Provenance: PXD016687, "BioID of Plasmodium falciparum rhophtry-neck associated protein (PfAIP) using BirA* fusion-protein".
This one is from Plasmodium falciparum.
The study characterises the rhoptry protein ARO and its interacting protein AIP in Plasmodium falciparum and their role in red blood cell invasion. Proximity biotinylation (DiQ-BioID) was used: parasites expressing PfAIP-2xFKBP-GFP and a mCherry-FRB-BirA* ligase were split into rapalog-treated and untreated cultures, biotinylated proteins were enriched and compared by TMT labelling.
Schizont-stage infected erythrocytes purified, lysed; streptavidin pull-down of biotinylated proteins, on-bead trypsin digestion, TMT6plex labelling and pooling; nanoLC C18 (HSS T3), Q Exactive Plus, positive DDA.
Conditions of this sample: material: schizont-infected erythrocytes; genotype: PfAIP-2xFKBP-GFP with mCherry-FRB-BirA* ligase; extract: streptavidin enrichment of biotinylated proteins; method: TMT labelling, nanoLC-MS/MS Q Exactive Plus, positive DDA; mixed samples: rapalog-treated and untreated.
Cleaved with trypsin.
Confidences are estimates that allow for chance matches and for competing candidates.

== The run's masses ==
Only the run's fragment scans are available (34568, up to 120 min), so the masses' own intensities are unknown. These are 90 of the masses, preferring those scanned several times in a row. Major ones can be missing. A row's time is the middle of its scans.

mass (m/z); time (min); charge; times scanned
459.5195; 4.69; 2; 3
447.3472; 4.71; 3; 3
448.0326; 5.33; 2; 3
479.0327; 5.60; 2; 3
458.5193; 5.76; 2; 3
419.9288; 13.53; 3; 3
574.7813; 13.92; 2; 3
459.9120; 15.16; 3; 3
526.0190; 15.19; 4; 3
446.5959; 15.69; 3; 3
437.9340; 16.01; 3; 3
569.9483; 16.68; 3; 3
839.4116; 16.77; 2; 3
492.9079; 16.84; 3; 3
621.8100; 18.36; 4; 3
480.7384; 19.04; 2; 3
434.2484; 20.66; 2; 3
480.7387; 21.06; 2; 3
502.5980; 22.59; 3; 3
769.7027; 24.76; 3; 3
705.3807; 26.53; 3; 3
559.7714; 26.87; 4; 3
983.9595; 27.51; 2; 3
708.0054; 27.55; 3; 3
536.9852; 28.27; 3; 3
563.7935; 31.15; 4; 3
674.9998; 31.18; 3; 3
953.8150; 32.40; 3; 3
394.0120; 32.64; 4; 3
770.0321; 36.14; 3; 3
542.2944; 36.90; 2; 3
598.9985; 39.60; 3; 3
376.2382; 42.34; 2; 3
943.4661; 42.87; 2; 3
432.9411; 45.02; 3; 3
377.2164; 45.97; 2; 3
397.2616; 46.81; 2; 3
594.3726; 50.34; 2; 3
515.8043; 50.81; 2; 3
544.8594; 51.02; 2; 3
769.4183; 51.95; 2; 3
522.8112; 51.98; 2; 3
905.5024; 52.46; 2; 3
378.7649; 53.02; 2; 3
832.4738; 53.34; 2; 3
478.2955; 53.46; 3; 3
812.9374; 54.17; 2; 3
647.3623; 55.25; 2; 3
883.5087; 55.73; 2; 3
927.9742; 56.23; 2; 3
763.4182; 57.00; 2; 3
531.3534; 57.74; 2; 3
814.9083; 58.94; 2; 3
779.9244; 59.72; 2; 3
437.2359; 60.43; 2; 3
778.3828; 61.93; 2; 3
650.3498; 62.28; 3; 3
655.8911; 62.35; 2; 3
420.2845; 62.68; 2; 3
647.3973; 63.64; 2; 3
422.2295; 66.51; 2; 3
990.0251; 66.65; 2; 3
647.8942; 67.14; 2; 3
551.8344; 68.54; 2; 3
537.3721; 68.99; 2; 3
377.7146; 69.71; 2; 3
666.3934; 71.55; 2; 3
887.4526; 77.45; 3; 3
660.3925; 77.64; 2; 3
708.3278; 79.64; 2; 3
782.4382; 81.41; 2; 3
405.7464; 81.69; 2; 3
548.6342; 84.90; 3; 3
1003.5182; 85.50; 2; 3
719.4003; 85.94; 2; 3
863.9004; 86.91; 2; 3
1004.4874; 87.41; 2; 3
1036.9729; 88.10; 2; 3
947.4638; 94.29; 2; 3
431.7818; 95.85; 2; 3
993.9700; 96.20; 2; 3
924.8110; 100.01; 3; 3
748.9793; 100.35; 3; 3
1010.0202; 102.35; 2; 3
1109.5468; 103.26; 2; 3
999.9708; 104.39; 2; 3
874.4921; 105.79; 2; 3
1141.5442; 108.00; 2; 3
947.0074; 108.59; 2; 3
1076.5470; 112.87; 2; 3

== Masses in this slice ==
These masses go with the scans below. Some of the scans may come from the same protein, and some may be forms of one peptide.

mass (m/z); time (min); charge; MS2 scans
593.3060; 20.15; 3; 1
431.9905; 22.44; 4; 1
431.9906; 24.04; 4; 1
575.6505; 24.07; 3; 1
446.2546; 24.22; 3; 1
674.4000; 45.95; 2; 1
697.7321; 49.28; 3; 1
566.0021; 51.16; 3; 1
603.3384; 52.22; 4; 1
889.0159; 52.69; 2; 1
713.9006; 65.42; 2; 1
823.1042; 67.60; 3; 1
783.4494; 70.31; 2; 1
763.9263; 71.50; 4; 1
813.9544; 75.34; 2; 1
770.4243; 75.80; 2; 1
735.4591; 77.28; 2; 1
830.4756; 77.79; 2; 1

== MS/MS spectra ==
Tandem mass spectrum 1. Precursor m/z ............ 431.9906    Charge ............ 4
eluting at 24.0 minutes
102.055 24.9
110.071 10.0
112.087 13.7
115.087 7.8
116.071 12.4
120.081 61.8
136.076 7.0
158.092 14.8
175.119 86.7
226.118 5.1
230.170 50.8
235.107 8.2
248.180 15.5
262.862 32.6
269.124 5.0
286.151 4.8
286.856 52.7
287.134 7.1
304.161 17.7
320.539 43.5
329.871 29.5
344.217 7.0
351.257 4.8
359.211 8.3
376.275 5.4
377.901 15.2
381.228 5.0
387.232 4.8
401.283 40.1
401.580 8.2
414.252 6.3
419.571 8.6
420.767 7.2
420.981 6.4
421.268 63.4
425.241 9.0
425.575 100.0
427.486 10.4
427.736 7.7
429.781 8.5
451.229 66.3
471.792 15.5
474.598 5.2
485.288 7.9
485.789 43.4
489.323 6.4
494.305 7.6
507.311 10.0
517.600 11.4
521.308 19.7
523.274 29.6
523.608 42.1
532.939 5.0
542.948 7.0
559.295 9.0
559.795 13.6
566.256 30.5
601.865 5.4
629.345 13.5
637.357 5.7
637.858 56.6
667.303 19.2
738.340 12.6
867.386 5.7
Ion assignments:
y1 +R: 175.119
y2 +E: 304.161
y3 +F: 451.229
y3 2+: 226.118
y4 +D: 566.256
y5 +T: 667.303
y6 +A: 738.340
y7 +E: 867.386
b3 2+ +(+229.16)-K(+229.16)RD: 429.781
b3 3+: 286.856
b4 2+ +E: 494.305
b4 3+: 329.871
b6 3+ +AT: 387.232
b7 2+ +D: 637.858
b7 3+: 425.575
b8 3+ +F: 474.598
y1-NH3: 158.092
y2-H2O: 286.151
y2-NH3: 287.134
b3-NH3 2+: 421.268
b4-NH3 2+: 485.789
b5-NH3 2+: 521.308
b7-NH3 2+: 629.345
parent-H2O 4+: 427.486
parent-NH3 4+: 427.736
Imm-E: 102.055
Imm-R-NH3: 112.087
Imm-F: 120.081
whole tag: 230.170
Assignment: (+229.16)-K(+229.16)RDEATDFER
Estimated confidence: confident, 99%
From: 60S ribosomal protein L14, putative (PF3D7_1431700, Q8ILE8)

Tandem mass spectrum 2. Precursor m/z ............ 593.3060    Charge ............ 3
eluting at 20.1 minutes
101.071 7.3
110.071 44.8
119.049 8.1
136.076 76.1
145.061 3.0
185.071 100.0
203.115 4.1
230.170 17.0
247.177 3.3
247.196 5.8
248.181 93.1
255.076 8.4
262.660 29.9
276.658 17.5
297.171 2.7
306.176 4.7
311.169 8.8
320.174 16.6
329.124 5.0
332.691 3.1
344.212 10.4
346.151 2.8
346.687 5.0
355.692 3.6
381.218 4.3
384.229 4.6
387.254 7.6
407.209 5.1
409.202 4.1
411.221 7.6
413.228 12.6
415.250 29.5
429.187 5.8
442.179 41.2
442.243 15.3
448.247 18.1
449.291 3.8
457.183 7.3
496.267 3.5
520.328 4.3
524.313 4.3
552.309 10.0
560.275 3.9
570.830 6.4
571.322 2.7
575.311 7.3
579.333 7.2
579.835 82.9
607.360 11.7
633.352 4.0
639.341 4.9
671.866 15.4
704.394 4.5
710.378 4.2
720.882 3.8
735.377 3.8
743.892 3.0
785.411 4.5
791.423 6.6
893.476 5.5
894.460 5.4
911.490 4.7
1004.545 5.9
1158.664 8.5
Ion assignments: none made
Assignment: no confident match

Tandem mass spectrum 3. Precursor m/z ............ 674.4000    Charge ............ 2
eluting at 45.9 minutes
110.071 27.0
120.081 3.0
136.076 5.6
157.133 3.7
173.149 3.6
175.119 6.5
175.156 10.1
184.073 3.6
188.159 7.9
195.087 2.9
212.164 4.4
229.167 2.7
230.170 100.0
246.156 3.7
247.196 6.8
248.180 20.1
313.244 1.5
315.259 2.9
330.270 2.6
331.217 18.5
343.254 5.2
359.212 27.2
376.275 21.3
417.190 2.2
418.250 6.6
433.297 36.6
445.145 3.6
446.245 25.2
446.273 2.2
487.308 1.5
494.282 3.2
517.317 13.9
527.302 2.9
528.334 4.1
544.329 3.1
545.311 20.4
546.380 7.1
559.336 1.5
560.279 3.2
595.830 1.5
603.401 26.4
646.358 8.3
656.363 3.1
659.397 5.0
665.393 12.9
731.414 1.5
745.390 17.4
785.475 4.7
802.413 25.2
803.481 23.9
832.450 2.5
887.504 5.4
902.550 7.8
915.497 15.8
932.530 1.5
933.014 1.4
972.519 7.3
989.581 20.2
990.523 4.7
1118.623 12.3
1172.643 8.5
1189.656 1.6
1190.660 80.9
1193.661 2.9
Ion assignments:
y1 +K(+229.16): 376.275
y2 +G: 433.297
y3 +I: 546.380
y4 +G: 603.401
y6 +EA: 803.481
y7 +V: 902.550
y8 +S: 989.581
b1 +(+229.16)-E: 359.212
b2 +S: 446.245
b3 +V: 545.311
b5 +EA: 745.390
b6 +G: 802.413
b7 +I: 915.497
b8 +G: 972.519
y6-H2O: 785.475
b3-H2O: 527.302
a1: 331.217
a2: 418.250
a3: 517.317
a7: 887.504
parent-H2O 2+: 665.393
whole tag: 230.170
Assignment: (+229.16)-ESVEAGIGK(+229.16)
Estimated confidence: confident, 99%
From: Uncharacterized protein (PF3D7_0811600, Q8IAV1)

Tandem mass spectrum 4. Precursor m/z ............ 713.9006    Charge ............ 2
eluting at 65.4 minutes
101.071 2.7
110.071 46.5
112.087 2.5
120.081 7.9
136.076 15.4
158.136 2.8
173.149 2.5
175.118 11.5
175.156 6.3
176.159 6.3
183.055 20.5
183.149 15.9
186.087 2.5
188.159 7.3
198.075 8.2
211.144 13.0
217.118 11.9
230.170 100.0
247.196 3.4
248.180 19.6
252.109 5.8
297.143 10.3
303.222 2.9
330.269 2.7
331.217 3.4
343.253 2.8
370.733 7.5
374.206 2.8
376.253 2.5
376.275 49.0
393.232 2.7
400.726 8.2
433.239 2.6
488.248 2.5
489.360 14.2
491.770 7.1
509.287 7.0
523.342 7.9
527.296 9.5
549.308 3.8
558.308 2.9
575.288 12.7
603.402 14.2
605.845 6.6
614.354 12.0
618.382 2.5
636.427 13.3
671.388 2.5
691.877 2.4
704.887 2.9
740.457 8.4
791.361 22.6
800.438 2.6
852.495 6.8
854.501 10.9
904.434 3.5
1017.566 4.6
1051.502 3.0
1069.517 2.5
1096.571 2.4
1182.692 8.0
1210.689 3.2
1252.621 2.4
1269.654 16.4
Ion assignments:
y1 +K(+229.16): 376.275
y2 +F: 523.342
y3 +I: 636.427
y5 +TN(+0.98): 852.495
y7 +ED: 1096.571
b1 +(+229.16)-T: 331.217
b3 +ED: 575.288
b5 +TN(+0.98): 791.361
b7 +IF: 1051.502
a1: 303.222
parent-H2O 2+: 704.887
Imm-F: 120.081
whole tag: 230.170
Assignment: (+229.16)-TEDTN(+0.98)IFK(+229.16)
Estimated confidence: probable, 95%
From: Copper transport protein (PF3D7_1439000, Q8IL79)

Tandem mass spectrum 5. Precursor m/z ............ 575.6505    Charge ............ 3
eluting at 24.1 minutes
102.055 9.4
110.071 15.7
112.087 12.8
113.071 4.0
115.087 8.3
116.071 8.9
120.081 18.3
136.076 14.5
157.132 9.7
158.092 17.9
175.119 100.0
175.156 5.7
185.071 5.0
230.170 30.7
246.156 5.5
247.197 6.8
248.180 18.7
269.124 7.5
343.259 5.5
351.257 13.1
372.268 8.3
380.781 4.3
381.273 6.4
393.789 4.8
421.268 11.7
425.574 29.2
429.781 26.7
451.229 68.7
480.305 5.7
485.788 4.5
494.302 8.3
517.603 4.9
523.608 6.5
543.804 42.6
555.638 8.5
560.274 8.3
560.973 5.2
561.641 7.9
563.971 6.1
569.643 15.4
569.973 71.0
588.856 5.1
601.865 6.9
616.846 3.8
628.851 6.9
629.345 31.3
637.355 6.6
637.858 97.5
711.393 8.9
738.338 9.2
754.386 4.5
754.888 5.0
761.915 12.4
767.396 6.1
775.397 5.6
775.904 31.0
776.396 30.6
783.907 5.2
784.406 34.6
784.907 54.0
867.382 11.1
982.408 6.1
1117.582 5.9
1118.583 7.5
Same neutral mass as scan 1, at another charge and at about the same time. Recurring here: that scan's b3 2+, b4 2+, b7 2+, y1, y3, y6 and y7.
Ion assignments:
y1 +R: 175.119
y3 +FE: 451.229
y6 +ATD: 738.338
y7 +E: 867.382
y8 +D: 982.408
b2 2+ +(+229.16)-K(+229.16)R: 372.268
b3 2+ +D: 429.781
b4 2+ +E: 494.302
b7 2+ +ATD: 637.858
b8 2+ +F: 711.393
y1-NH3: 158.092
b3-NH3 2+: 421.268
b4-NH3 2+: 485.788
b7-H2O 2+: 628.851
b7-NH3 2+: 629.345
b9-NH3 2+: 767.396
parent-H2O 3+: 569.643
parent-NH3 3+: 569.973
Imm-E: 102.055
Imm-R-NH3: 112.087
Imm-F: 120.081
whole tag: 230.170
Assignment: (+229.16)-K(+229.16)RDEATDFER
Estimated confidence: confident, 99%
From: 60S ribosomal protein L14, putative (PF3D7_1431700, Q8ILE8)

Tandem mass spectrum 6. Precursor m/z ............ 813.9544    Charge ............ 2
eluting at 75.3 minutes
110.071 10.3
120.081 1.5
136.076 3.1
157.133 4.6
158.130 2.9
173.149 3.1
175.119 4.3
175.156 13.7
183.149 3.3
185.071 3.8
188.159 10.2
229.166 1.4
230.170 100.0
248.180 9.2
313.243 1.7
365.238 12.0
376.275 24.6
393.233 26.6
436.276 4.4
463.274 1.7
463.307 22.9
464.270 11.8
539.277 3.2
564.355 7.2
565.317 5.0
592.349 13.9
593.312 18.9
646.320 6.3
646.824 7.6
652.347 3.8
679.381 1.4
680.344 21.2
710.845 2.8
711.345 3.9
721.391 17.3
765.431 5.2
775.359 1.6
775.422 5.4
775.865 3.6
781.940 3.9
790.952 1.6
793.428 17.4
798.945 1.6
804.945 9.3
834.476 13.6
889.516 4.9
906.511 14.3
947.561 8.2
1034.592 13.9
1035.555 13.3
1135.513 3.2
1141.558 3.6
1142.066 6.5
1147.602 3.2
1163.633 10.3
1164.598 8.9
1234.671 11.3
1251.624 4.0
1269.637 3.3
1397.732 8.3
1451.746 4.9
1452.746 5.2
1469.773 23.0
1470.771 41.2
Ion assignments:
y1 +K(+229.16): 376.275
y2 +S: 463.307
y3 +E: 592.349
y4 +E: 721.391
y5 +I: 834.476
y6 +L: 947.561
y7 +S: 1034.592
y8 +E: 1163.633
y9 +A: 1234.671
b1 +(+229.16)-Y: 393.233
b2 +A: 464.270
b3 +E: 593.312
b4 +S: 680.344
b5 +L: 793.428
b6 +I: 906.511
b7 +E: 1035.555
b8 +E: 1164.598
b9 +S: 1251.624
b5-H2O: 775.422
a1: 365.238
a2: 436.276
a3: 565.317
a4: 652.347
a5: 765.431
parent-H2O 2+: 804.945
Imm-Y: 136.076
whole tag: 230.170
Assignment: (+229.16)-YAESLIEESK(+229.16)
Estimated confidence: confident, 99%
From: Basal complex transmembrane protein 2 (PF3D7_0704100, C0H4K4)

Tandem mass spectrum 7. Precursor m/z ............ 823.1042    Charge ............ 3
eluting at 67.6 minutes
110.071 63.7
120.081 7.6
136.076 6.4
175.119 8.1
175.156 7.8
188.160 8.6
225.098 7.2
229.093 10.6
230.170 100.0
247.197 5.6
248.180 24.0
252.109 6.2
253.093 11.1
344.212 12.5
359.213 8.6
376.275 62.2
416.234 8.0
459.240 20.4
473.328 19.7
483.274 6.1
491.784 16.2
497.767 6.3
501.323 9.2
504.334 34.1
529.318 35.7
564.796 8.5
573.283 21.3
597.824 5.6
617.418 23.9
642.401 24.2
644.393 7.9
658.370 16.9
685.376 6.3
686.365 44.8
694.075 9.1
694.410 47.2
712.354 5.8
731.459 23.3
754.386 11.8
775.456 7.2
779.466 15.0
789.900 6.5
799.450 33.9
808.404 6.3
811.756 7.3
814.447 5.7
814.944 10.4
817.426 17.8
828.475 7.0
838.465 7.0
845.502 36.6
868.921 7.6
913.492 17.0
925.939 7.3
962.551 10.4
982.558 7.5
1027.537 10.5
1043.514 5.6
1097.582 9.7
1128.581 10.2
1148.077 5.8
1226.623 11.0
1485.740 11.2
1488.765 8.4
Ion assignments:
y1 +K(+229.16): 376.275
y2 +Q: 504.334
y3 +L: 617.418
y4 +N: 731.459
y5 +N: 845.502
y6 +H: 982.558
y6 2+: 491.784
y7 +D: 1097.582
y8 +E: 1226.623
b1 +(+229.16)-N: 344.212
b2 +D: 459.240
b3 +N: 573.283
b4 +I: 686.365
b5 +I: 799.450
b6 +N: 913.492
b7 +N: 1027.537
b8 +T: 1128.581
b11 +IED: 1485.740
b13 2+ +HN: 868.921
b14 2+ +N: 925.939
y5-NH3: 828.475
y6-NH3 2+: 483.274
a4: 658.370
parent-NH3 3+: 817.426
int DH-CO: 225.098
int NN: 229.093
int HN: 252.109
int DH: 253.093
Imm-H: 110.071
whole tag: 230.170
Assignment: (+229.16)-NDNIINNTIEDHNNLQK(+229.16)
Estimated confidence: confident, 99%
From: Uncharacterized protein (PF3D7_0719000, Q8IBR1)

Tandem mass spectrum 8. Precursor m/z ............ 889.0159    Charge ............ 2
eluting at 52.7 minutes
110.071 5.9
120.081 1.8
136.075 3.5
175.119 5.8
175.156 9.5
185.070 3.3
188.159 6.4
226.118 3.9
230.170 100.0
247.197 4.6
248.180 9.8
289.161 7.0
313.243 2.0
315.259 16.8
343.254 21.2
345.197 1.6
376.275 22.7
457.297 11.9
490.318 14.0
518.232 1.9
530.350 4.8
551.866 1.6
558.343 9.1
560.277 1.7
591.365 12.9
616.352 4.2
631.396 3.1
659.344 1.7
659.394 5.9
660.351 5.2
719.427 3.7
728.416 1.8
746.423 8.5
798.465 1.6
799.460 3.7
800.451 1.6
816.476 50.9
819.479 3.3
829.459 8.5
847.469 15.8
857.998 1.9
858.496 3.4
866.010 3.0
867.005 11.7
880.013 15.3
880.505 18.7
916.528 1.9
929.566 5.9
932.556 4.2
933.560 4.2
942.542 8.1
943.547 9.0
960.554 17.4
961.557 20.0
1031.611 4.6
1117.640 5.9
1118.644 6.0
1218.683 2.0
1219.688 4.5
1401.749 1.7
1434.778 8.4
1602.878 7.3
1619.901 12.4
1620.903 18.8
Ion assignments:
y1 +K(+229.16): 376.275
y2 +N: 490.318
y3 +T: 591.365
y4 +Q: 719.427
y5 +P: 816.476
y6 +L: 929.566
y8 +ST: 1117.640
y9 +T: 1218.683
b1 +(+229.16)-I: 343.254
b2 +N: 457.297
b3 +T: 558.343
b4 +T: 659.394
b5 +S: 746.423
b6 +T: 847.469
b7 +L: 960.554
y5-H2O: 798.465
b5-H2O: 728.416
b6-H2O: 829.459
b7-H2O: 942.542
a1: 315.259
a3: 530.350
a4: 631.396
a6: 819.479
a7: 932.556
int PQ: 226.118
whole tag: 230.170
a7 isotope: 933.560
b7-H2O isotope: 943.547
b7 isotope: 961.557
y8 isotope: 1118.644
y9 isotope: 1219.688
Assignment: (+229.16)-INTTSTLPQTNK(+229.16) selected as M+1
Estimated confidence: confident, 99%
From: Basal complex transmembrane protein 2 (PF3D7_0704100, C0H4K4)

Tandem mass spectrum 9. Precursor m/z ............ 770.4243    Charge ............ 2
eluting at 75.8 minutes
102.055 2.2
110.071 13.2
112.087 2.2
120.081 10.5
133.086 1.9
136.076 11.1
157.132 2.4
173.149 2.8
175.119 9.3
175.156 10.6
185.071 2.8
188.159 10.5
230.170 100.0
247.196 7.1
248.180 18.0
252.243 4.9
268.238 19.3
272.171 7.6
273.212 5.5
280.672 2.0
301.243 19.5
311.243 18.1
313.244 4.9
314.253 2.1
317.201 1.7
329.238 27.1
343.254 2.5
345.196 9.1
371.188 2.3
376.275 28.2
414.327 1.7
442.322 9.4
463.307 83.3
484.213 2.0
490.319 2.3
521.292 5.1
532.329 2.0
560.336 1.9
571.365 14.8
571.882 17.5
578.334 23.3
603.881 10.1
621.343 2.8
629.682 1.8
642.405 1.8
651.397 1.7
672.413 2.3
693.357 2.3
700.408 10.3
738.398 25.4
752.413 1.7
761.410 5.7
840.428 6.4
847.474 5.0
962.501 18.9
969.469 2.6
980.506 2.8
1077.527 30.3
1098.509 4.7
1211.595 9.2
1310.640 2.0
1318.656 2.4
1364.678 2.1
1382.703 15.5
Ion assignments:
y1 +K(+229.16): 376.275
y2 +S: 463.307
y3 +N(+0.98): 578.334
y4 +N(+0.98): 693.357
y5 +F: 840.428
y6 +E: 969.469
y7 +E: 1098.509
y8 +L: 1211.595
b1 +(+229.16)-V: 329.238
b2 +L: 442.322
b3 +E: 571.365
b4 +E: 700.408
b5 +F: 847.474
b6 +N(+0.98): 962.501
b7 +N(+0.98): 1077.527
a1: 301.243
a2: 414.327
a4: 672.413
parent-H2O 2+: 761.410
Imm-E: 102.055
Imm-F: 120.081
whole tag: 230.170
Assignment: (+229.16)-VLEEFN(+0.98)N(+0.98)SK(+229.16)
Estimated confidence: confident, 99%
From: 60S ribosomal protein L14, putative (PF3D7_1431700, Q8ILE8)

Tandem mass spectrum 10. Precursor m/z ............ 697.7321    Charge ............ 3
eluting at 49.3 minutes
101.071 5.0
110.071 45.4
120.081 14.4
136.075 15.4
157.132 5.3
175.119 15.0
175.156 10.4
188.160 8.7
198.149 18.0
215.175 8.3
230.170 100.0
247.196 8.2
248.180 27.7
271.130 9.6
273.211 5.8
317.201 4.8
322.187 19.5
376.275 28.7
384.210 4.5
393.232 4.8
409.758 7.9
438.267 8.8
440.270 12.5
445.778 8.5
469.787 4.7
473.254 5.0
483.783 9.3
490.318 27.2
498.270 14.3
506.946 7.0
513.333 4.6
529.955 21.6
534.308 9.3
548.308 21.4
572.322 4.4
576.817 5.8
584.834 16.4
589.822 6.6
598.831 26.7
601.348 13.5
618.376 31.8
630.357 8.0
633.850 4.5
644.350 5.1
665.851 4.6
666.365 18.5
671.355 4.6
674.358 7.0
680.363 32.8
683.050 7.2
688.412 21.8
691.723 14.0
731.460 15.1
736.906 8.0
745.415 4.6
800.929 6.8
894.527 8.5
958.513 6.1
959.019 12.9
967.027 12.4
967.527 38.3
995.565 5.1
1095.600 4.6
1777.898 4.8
Ion assignments:
y1 +K(+229.16): 376.275
y2 +N: 490.318
y3 +Q: 618.376
y4 +I: 731.460
y5 +Y: 894.527
y6 +T: 995.565
b1 +(+229.16)-Y: 393.232
b3 2+ +K(+229.16)E: 440.270
b4 2+ +S: 483.783
b5 +E: 1095.600
b5 2+: 548.308
b6 2+ +T: 598.831
b7 2+ +Y: 680.363
b8 2+ +I: 736.906
b9 2+ +Q: 800.929
y3-NH3: 601.348
b6-H2O 2+: 589.822
b7-H2O 2+: 671.355
parent-NH3 3+: 691.723
Imm-Q: 101.071
Imm-Y: 136.075
whole tag: 230.170
Assignment: (+229.16)-YK(+229.16)ESETYIQNK(+229.16) selected as M+1
Estimated confidence: confident, 99%
From: Basal complex transmembrane protein 2 (PF3D7_0704100, C0H4K4)

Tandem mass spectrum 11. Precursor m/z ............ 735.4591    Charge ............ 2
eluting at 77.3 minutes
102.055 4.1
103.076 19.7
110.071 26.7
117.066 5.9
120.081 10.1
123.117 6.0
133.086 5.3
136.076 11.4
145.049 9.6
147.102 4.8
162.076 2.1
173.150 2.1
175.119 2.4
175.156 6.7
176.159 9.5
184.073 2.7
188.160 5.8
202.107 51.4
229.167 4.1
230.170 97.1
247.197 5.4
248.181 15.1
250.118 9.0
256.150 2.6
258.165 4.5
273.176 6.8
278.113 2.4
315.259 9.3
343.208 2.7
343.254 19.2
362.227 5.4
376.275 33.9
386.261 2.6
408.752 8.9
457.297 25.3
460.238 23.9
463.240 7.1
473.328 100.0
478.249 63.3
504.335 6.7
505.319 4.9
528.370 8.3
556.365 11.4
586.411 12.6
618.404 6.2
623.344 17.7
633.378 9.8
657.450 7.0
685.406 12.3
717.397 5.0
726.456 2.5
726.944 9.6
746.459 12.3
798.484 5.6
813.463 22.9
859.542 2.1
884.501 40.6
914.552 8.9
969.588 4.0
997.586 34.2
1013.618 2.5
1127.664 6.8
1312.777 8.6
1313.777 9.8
Ion assignments:
y1 +K(+229.16): 376.275
y2 +P: 473.328
y3 +L: 586.411
y4 +A: 657.450
y6 +EQ: 914.552
y7 +V: 1013.618
y8 +N: 1127.664
b1 +(+229.16)-L: 343.254
b2 +N: 457.297
b3 +V: 556.365
b4 +E: 685.406
b5 +Q: 813.463
b6 +A: 884.501
b7 +L: 997.586
a1: 315.259
a3: 528.370
a7: 969.588
parent-H2O 2+: 726.456
parent-NH3 2+: 726.944
Imm-E: 102.055
whole tag: 230.170
Assignment: (+229.16)-LNVEQALPK(+229.16)
Estimated confidence: confident, 99%
From: Copper transport protein (PF3D7_1439000, Q8IL79)

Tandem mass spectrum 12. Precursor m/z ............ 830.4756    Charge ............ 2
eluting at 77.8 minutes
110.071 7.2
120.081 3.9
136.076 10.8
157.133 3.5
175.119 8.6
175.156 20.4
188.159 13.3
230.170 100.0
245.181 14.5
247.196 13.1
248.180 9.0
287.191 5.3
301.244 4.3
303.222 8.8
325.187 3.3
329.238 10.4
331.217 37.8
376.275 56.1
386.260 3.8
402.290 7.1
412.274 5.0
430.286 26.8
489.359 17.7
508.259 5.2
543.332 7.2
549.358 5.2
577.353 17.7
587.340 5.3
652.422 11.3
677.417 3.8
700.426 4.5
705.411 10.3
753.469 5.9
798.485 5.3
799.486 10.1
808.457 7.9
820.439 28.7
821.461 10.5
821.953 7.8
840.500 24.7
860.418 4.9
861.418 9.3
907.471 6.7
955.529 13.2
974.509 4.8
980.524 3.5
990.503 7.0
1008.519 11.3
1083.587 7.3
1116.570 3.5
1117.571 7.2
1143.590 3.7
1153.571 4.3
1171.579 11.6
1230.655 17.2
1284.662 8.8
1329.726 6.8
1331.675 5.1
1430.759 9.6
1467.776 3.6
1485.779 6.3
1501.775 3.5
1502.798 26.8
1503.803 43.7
Ion assignments:
y1 +K(+229.16): 376.275
y2 +I: 489.359
y3 +Y: 652.422
y4 +T: 753.469
y5 +S: 840.500
y6 +D: 955.529
y7 +Q: 1083.587
y8 +F: 1230.655
y9 +V: 1329.726
b1 +(+229.16)-T: 331.217
b2 +V: 430.286
b3 +F: 577.353
b4 +Q: 705.411
b5 +D: 820.439
b6 +S: 907.471
b7 +T: 1008.519
b8 +Y: 1171.579
b9 +I: 1284.662
b2-H2O: 412.274
b7-H2O: 990.503
b8-H2O: 1153.571
a1: 303.222
a2: 402.290
a3: 549.358
a4: 677.417
a7: 980.524
a8: 1143.590
parent-H2O 2+: 821.461
parent-NH3 2+: 821.953
Imm-F: 120.081
Imm-Y: 136.076
whole tag: 230.170
Assignment: (+229.16)-TVFQDSTYIK(+229.16)
Estimated confidence: confident, 99%
From: Basal complex transmembrane protein 2 (PF3D7_0704100, C0H4K4)

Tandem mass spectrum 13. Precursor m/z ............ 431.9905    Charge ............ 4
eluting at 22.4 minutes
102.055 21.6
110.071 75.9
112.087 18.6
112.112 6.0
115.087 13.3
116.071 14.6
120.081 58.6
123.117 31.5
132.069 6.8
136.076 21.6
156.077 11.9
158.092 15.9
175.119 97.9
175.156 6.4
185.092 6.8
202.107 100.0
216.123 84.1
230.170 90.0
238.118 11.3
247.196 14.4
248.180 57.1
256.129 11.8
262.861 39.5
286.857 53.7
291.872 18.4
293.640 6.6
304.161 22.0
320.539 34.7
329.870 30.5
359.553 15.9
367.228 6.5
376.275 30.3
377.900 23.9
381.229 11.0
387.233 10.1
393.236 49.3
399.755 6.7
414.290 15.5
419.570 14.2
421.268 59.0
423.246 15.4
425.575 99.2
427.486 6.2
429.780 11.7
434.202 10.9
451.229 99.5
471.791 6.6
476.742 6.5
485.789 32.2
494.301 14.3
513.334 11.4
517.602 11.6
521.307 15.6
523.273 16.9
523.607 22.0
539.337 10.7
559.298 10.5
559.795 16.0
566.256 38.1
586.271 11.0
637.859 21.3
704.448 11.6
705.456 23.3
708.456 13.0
The same precursor as scan 1, but 2 min earlier. Shared peaks include that scan's b4 3+, b6 3+, b7 2+, b7 3+, y1, y2, y3 and y4.
Ion assignments:
y1 +R: 175.119
y2 +E: 304.161
y3 +F: 451.229
y4 +D: 566.256
b3 2+ +(+229.16)-K(+229.16)RD: 429.780
b3 3+: 286.857
b4 2+ +E: 494.301
b4 3+: 329.870
b6 3+ +AT: 387.233
b7 2+ +D: 637.859
b7 3+: 425.575
y1-NH3: 158.092
b3-NH3 2+: 421.268
b4-NH3 2+: 485.789
b5-NH3 2+: 521.307
parent-H2O 4+: 427.486
Imm-E: 102.055
Imm-R-NH3: 112.087
Imm-F: 120.081
whole tag: 230.170
Assignment: (+229.16)-K(+229.16)RDEATDFER
Estimated confidence: probable, 95%
From: 60S ribosomal protein L14, putative (PF3D7_1431700, Q8ILE8)

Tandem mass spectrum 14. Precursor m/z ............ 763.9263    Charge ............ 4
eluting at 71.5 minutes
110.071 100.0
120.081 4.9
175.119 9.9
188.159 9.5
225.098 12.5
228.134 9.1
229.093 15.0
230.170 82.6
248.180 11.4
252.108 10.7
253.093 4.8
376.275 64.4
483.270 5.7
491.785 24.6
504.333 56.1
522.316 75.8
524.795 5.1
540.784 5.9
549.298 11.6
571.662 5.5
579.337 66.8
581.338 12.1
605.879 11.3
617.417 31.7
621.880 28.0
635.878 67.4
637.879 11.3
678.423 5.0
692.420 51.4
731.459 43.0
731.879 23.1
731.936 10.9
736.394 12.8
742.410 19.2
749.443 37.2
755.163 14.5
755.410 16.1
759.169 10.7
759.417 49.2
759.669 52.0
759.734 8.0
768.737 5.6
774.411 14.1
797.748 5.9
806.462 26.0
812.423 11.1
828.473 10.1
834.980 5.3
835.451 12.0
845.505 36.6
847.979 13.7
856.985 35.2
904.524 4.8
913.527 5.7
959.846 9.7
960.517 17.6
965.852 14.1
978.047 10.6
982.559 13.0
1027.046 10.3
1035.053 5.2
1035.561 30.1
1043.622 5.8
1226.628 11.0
Ion assignments:
y1 +K(+229.16): 376.275
y2 +Q: 504.333
y3 +L: 617.417
y4 +N: 731.459
y5 +N: 845.505
y6 +H: 982.559
y6 2+: 491.785
y7 2+ +D: 549.298
y8 +E: 1226.628
b5: 1043.622
b5 2+: 522.316
b6 2+ +N: 579.337
b7 2+ +I: 635.878
b8 2+ +I: 692.420
b9 2+ +N: 749.443
b10 2+ +N: 806.462
b11 2+ +T: 856.985
b12 2+ +I: 913.527
b13 2+ +E: 978.047
b14 2+ +D: 1035.561
b15 3+ +H: 736.394
b16 3+ +N: 774.411
b17 3+ +N: 812.423
y5-NH3: 828.473
y6-NH3 2+: 483.270
y7-NH3 2+: 540.784
b11-H2O 2+: 847.979
b12-H2O 2+: 904.524
b14-NH3 2+: 1027.046
parent-H2O 4+: 759.169
parent-NH3 4+: 759.417
int DH-CO: 225.098
int NI: 228.134
int NN: 229.093
int HN: 252.108
int DH: 253.093
Imm-H: 110.071
whole tag: 230.170
parent-NH3 4+ isotope: 759.669
Assignment: (+229.16)-NIK(+229.16)NDNIINNTIEDHNNLQK(+229.16) selected as M+1
Estimated confidence: confident, 99%
From: Uncharacterized protein (PF3D7_0719000, Q8IBR1)

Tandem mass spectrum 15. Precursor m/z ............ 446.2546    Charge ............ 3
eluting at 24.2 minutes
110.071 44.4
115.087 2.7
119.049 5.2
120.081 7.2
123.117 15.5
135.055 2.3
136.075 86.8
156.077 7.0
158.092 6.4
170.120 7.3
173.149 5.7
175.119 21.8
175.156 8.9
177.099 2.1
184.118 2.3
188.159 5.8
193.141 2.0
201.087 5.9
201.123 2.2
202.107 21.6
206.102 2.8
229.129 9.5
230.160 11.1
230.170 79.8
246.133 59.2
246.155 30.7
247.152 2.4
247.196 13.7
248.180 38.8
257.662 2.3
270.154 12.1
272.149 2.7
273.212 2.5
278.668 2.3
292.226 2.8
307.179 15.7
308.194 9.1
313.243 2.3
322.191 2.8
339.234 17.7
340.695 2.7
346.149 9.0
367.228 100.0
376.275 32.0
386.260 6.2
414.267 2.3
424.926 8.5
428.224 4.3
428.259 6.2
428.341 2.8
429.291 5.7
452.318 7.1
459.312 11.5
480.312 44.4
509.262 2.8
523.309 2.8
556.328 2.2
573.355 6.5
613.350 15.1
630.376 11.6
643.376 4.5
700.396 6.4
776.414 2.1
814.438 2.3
Ion assignments:
y1 +K(+229.16): 376.275
y2 +M(+15.99): 523.309
b1 +(+229.16)-H: 367.228
b1 2+: 184.118
b2 +I: 480.312
b3 +Y: 643.376
b3 2+: 322.191
b4 +G: 700.396
b5 +N: 814.438
y2-CH4SO: 459.312
y3-CH4SO: 573.355
y4-CH4SO: 630.376
a1: 339.234
a2: 452.318
Imm-H: 110.071
Imm-Y: 136.075
whole tag: 230.170
Assignment: (+229.16)-HIYGNM(+15.99)K(+229.16)
Estimated confidence: confident, 98%
From: Basal complex transmembrane protein 2 (PF3D7_0704100, C0H4K4)

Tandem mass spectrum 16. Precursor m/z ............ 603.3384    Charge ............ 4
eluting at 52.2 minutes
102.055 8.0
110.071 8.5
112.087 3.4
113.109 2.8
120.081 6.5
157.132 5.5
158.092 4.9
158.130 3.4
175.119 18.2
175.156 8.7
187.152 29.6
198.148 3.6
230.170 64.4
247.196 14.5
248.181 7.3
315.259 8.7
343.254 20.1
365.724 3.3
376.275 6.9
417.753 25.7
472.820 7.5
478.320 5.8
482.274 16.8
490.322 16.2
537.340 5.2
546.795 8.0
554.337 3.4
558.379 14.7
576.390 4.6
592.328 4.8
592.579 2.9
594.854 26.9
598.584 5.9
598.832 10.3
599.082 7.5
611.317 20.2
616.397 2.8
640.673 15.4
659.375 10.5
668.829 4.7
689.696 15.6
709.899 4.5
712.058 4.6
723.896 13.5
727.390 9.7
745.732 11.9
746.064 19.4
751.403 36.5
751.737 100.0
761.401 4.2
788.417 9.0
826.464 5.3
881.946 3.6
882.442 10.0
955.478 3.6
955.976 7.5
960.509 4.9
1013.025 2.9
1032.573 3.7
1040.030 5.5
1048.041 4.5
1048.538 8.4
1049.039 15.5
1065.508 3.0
Ion assignments:
y1 +R: 175.119
y5 2+: 417.753
y6 2+ +E: 482.274
y7 2+ +E: 546.795
y8 2+ +E: 611.317
y9 2+ +D: 668.829
y12 2+ +PK(+229.16)E: 960.509
y12 3+: 640.673
y13 3+ +F: 689.696
b1 +(+229.16)-L: 343.254
b2 +F: 490.322
b4 2+ +PK(+229.16): 472.820
b5 2+ +E: 537.340
b6 2+ +D: 594.854
b7 2+ +E: 659.375
b8 2+ +E: 723.896
b9 2+ +E: 788.417
b12 3+ +SNK(+229.16): 712.058
y1-NH3: 158.092
y3-NH3: 616.397
y4-NH3 2+: 365.724
a1: 315.259
parent-H2O 4+: 598.584
parent-NH3 4+: 598.832
Imm-E: 102.055
Imm-R-NH3: 112.087
Imm-F: 120.081
whole tag: 230.170
parent-NH3 4+ isotope: 599.082
Assignment: (+229.16)-LFPK(+229.16)EDEEESNK(+229.16)TR selected as M+1
Estimated confidence: confident, 99%
From: Basal complex transmembrane protein 2 (PF3D7_0704100, C0H4K4)

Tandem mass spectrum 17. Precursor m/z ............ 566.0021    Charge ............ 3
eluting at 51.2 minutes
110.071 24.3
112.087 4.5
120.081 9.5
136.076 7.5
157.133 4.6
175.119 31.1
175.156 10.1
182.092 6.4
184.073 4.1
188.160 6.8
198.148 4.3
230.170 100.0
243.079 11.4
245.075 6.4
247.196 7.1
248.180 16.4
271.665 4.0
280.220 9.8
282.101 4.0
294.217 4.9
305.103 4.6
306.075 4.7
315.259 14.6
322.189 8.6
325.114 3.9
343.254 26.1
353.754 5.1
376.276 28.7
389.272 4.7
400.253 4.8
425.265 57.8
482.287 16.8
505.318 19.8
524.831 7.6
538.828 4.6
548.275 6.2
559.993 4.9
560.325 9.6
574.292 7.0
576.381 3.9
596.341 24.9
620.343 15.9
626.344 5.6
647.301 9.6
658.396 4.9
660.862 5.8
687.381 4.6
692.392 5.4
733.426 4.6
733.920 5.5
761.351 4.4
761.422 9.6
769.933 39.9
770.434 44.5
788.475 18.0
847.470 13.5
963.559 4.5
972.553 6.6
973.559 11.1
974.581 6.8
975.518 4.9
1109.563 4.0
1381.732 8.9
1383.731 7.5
Ion assignments:
y1 +K(+229.16): 376.276
y2 +E: 505.318
y3 +D: 620.343
y4 +I: 733.426
y5 +N: 847.470
y7 +FD: 1109.563
b1 2+ +(+229.16)-K(+229.16): 294.217
b3 2+ +FD: 425.265
b4 +N: 963.559
b4 2+: 482.287
b5 2+ +I: 538.828
b6 2+ +D: 596.341
b7 2+ +E: 660.862
parent-H2O 3+: 559.993
parent-NH3 3+: 560.325
Imm-F: 120.081
whole tag: 230.170
Assignment: (+229.16)-K(+229.16)FDNIDEK(+229.16)
Estimated confidence: confident, 99%
From: Eukaryotic translation initiation factor 3 subunit B (PF3D7_0517700, Q8I3T1)

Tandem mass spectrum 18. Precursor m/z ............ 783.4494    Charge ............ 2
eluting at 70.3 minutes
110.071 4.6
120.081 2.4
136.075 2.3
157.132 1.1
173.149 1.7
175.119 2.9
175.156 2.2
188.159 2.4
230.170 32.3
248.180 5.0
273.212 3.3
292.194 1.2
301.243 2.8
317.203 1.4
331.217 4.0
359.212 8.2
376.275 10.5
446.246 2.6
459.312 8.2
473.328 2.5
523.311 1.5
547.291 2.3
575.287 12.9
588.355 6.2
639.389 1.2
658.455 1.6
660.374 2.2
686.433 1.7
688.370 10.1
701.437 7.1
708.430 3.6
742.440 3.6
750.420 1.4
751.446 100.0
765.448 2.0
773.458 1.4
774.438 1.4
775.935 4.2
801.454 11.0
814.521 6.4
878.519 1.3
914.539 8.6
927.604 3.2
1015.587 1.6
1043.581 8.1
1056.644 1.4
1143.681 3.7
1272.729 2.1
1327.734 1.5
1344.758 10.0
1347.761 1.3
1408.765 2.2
Ion assignments:
y1 +K(+229.16): 376.275
y2 +M(+15.99): 523.311
y5 +LLE: 878.519
b1 +(+229.16)-E: 359.212
b2 +S: 446.246
b3 +E: 575.287
b4 +I: 688.370
b5 +L: 801.454
b6 +L: 914.539
b7 +E: 1043.581
y2-CH4SO: 459.312
y3-CH4SO: 588.355
y4-CH4SO: 701.437
y5-CH4SO: 814.521
y6-CH4SO: 927.604
y7-CH4SO: 1056.644
y8-CH4SO: 1143.681
a1: 331.217
a3: 547.291
a4: 660.374
a5: 773.458
a7: 1015.587
parent-CH4SO 2+: 751.446
parent-H2O 2+: 774.438
whole tag: 230.170
Assignment: (+229.16)-ESEILLEM(+15.99)K(+229.16)
Estimated confidence: confident, 99%
From: DNA damage-inducible protein 1, putative (PF3D7_1409300, Q8IM03)

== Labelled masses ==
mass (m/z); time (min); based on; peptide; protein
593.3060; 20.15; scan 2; unlabelled; -
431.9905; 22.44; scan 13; (+229.16)-K(+229.16)RDEATDFER; 60S ribosomal protein L14, putative (Q8ILE8)
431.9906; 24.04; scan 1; (+229.16)-K(+229.16)RDEATDFER; 60S ribosomal protein L14, putative (Q8ILE8)
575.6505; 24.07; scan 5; (+229.16)-K(+229.16)RDEATDFER; 60S ribosomal protein L14, putative (Q8ILE8)
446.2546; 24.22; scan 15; (+229.16)-HIYGNM(+15.99)K(+229.16); Basal complex transmembrane protein 2 (C0H4K4)
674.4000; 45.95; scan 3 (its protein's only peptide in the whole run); (+229.16)-ESVEAGIGK(+229.16); Uncharacterized protein (Q8IAV1) (rests on one peptide)
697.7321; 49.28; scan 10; (+229.16)-YK(+229.16)ESETYIQNK(+229.16) selected as M+1; Basal complex transmembrane protein 2 (C0H4K4)
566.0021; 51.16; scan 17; (+229.16)-K(+229.16)FDNIDEK(+229.16); Eukaryotic translation initiation factor 3 subunit B (Q8I3T1)
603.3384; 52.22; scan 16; (+229.16)-LFPK(+229.16)EDEEESNK(+229.16)TR selected as M+1; Basal complex transmembrane protein 2 (C0H4K4)
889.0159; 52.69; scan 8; (+229.16)-INTTSTLPQTNK(+229.16) selected as M+1; Basal complex transmembrane protein 2 (C0H4K4)
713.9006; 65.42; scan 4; (+229.16)-TEDTN(+0.98)IFK(+229.16); Copper transport protein (Q8IL79)
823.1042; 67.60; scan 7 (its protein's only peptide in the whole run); (+229.16)-NDNIINNTIEDHNNLQK(+229.16); Uncharacterized protein (Q8IBR1) (rests on one peptide)
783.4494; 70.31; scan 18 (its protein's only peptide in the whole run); (+229.16)-ESEILLEM(+15.99)K(+229.16); DNA damage-inducible protein 1, putative (Q8IM03) (rests on one peptide)
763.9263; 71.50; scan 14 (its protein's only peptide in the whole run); (+229.16)-NIK(+229.16)NDNIINNTIEDHNNLQK(+229.16) selected as M+1; Uncharacterized protein (Q8IBR1) (rests on one peptide)
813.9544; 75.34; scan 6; (+229.16)-YAESLIEESK(+229.16); Basal complex transmembrane protein 2 (C0H4K4)
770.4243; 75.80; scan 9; (+229.16)-VLEEFN(+0.98)N(+0.98)SK(+229.16); 60S ribosomal protein L14, putative (Q8ILE8)
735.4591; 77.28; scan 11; (+229.16)-LNVEQALPK(+229.16); Copper transport protein (Q8IL79)
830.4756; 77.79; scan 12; (+229.16)-TVFQDSTYIK(+229.16); Basal complex transmembrane protein 2 (C0H4K4)

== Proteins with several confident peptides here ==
- Scans 1, 5, 9 and 13: 2 peptides of 60S ribosomal protein L14, putative (PF3D7_1431700, Q8ILE8). These scans cover residues 101-109 and 119-128 of its 165 residues.
- Scans 4 and 11: 2 peptides of Copper transport protein (PF3D7_1439000, Q8IL79). These scans cover residues 138-154 of its 235 residues.
- Scans 6, 8, 10, 12, 15 and 16: 6 peptides of Basal complex transmembrane protein 2 (PF3D7_0704100, C0H4K4). These scans cover residues 1313-1322, 1455-1466, 1526-1535, 1944-1957, 2680-2690 and 3262-3268 of its 3559 residues.
- Scans 7 and 14: 2 peptides of Uncharacterized protein (PF3D7_0719000, Q8IBR1). These scans cover residues 117-136 of its 153 residues.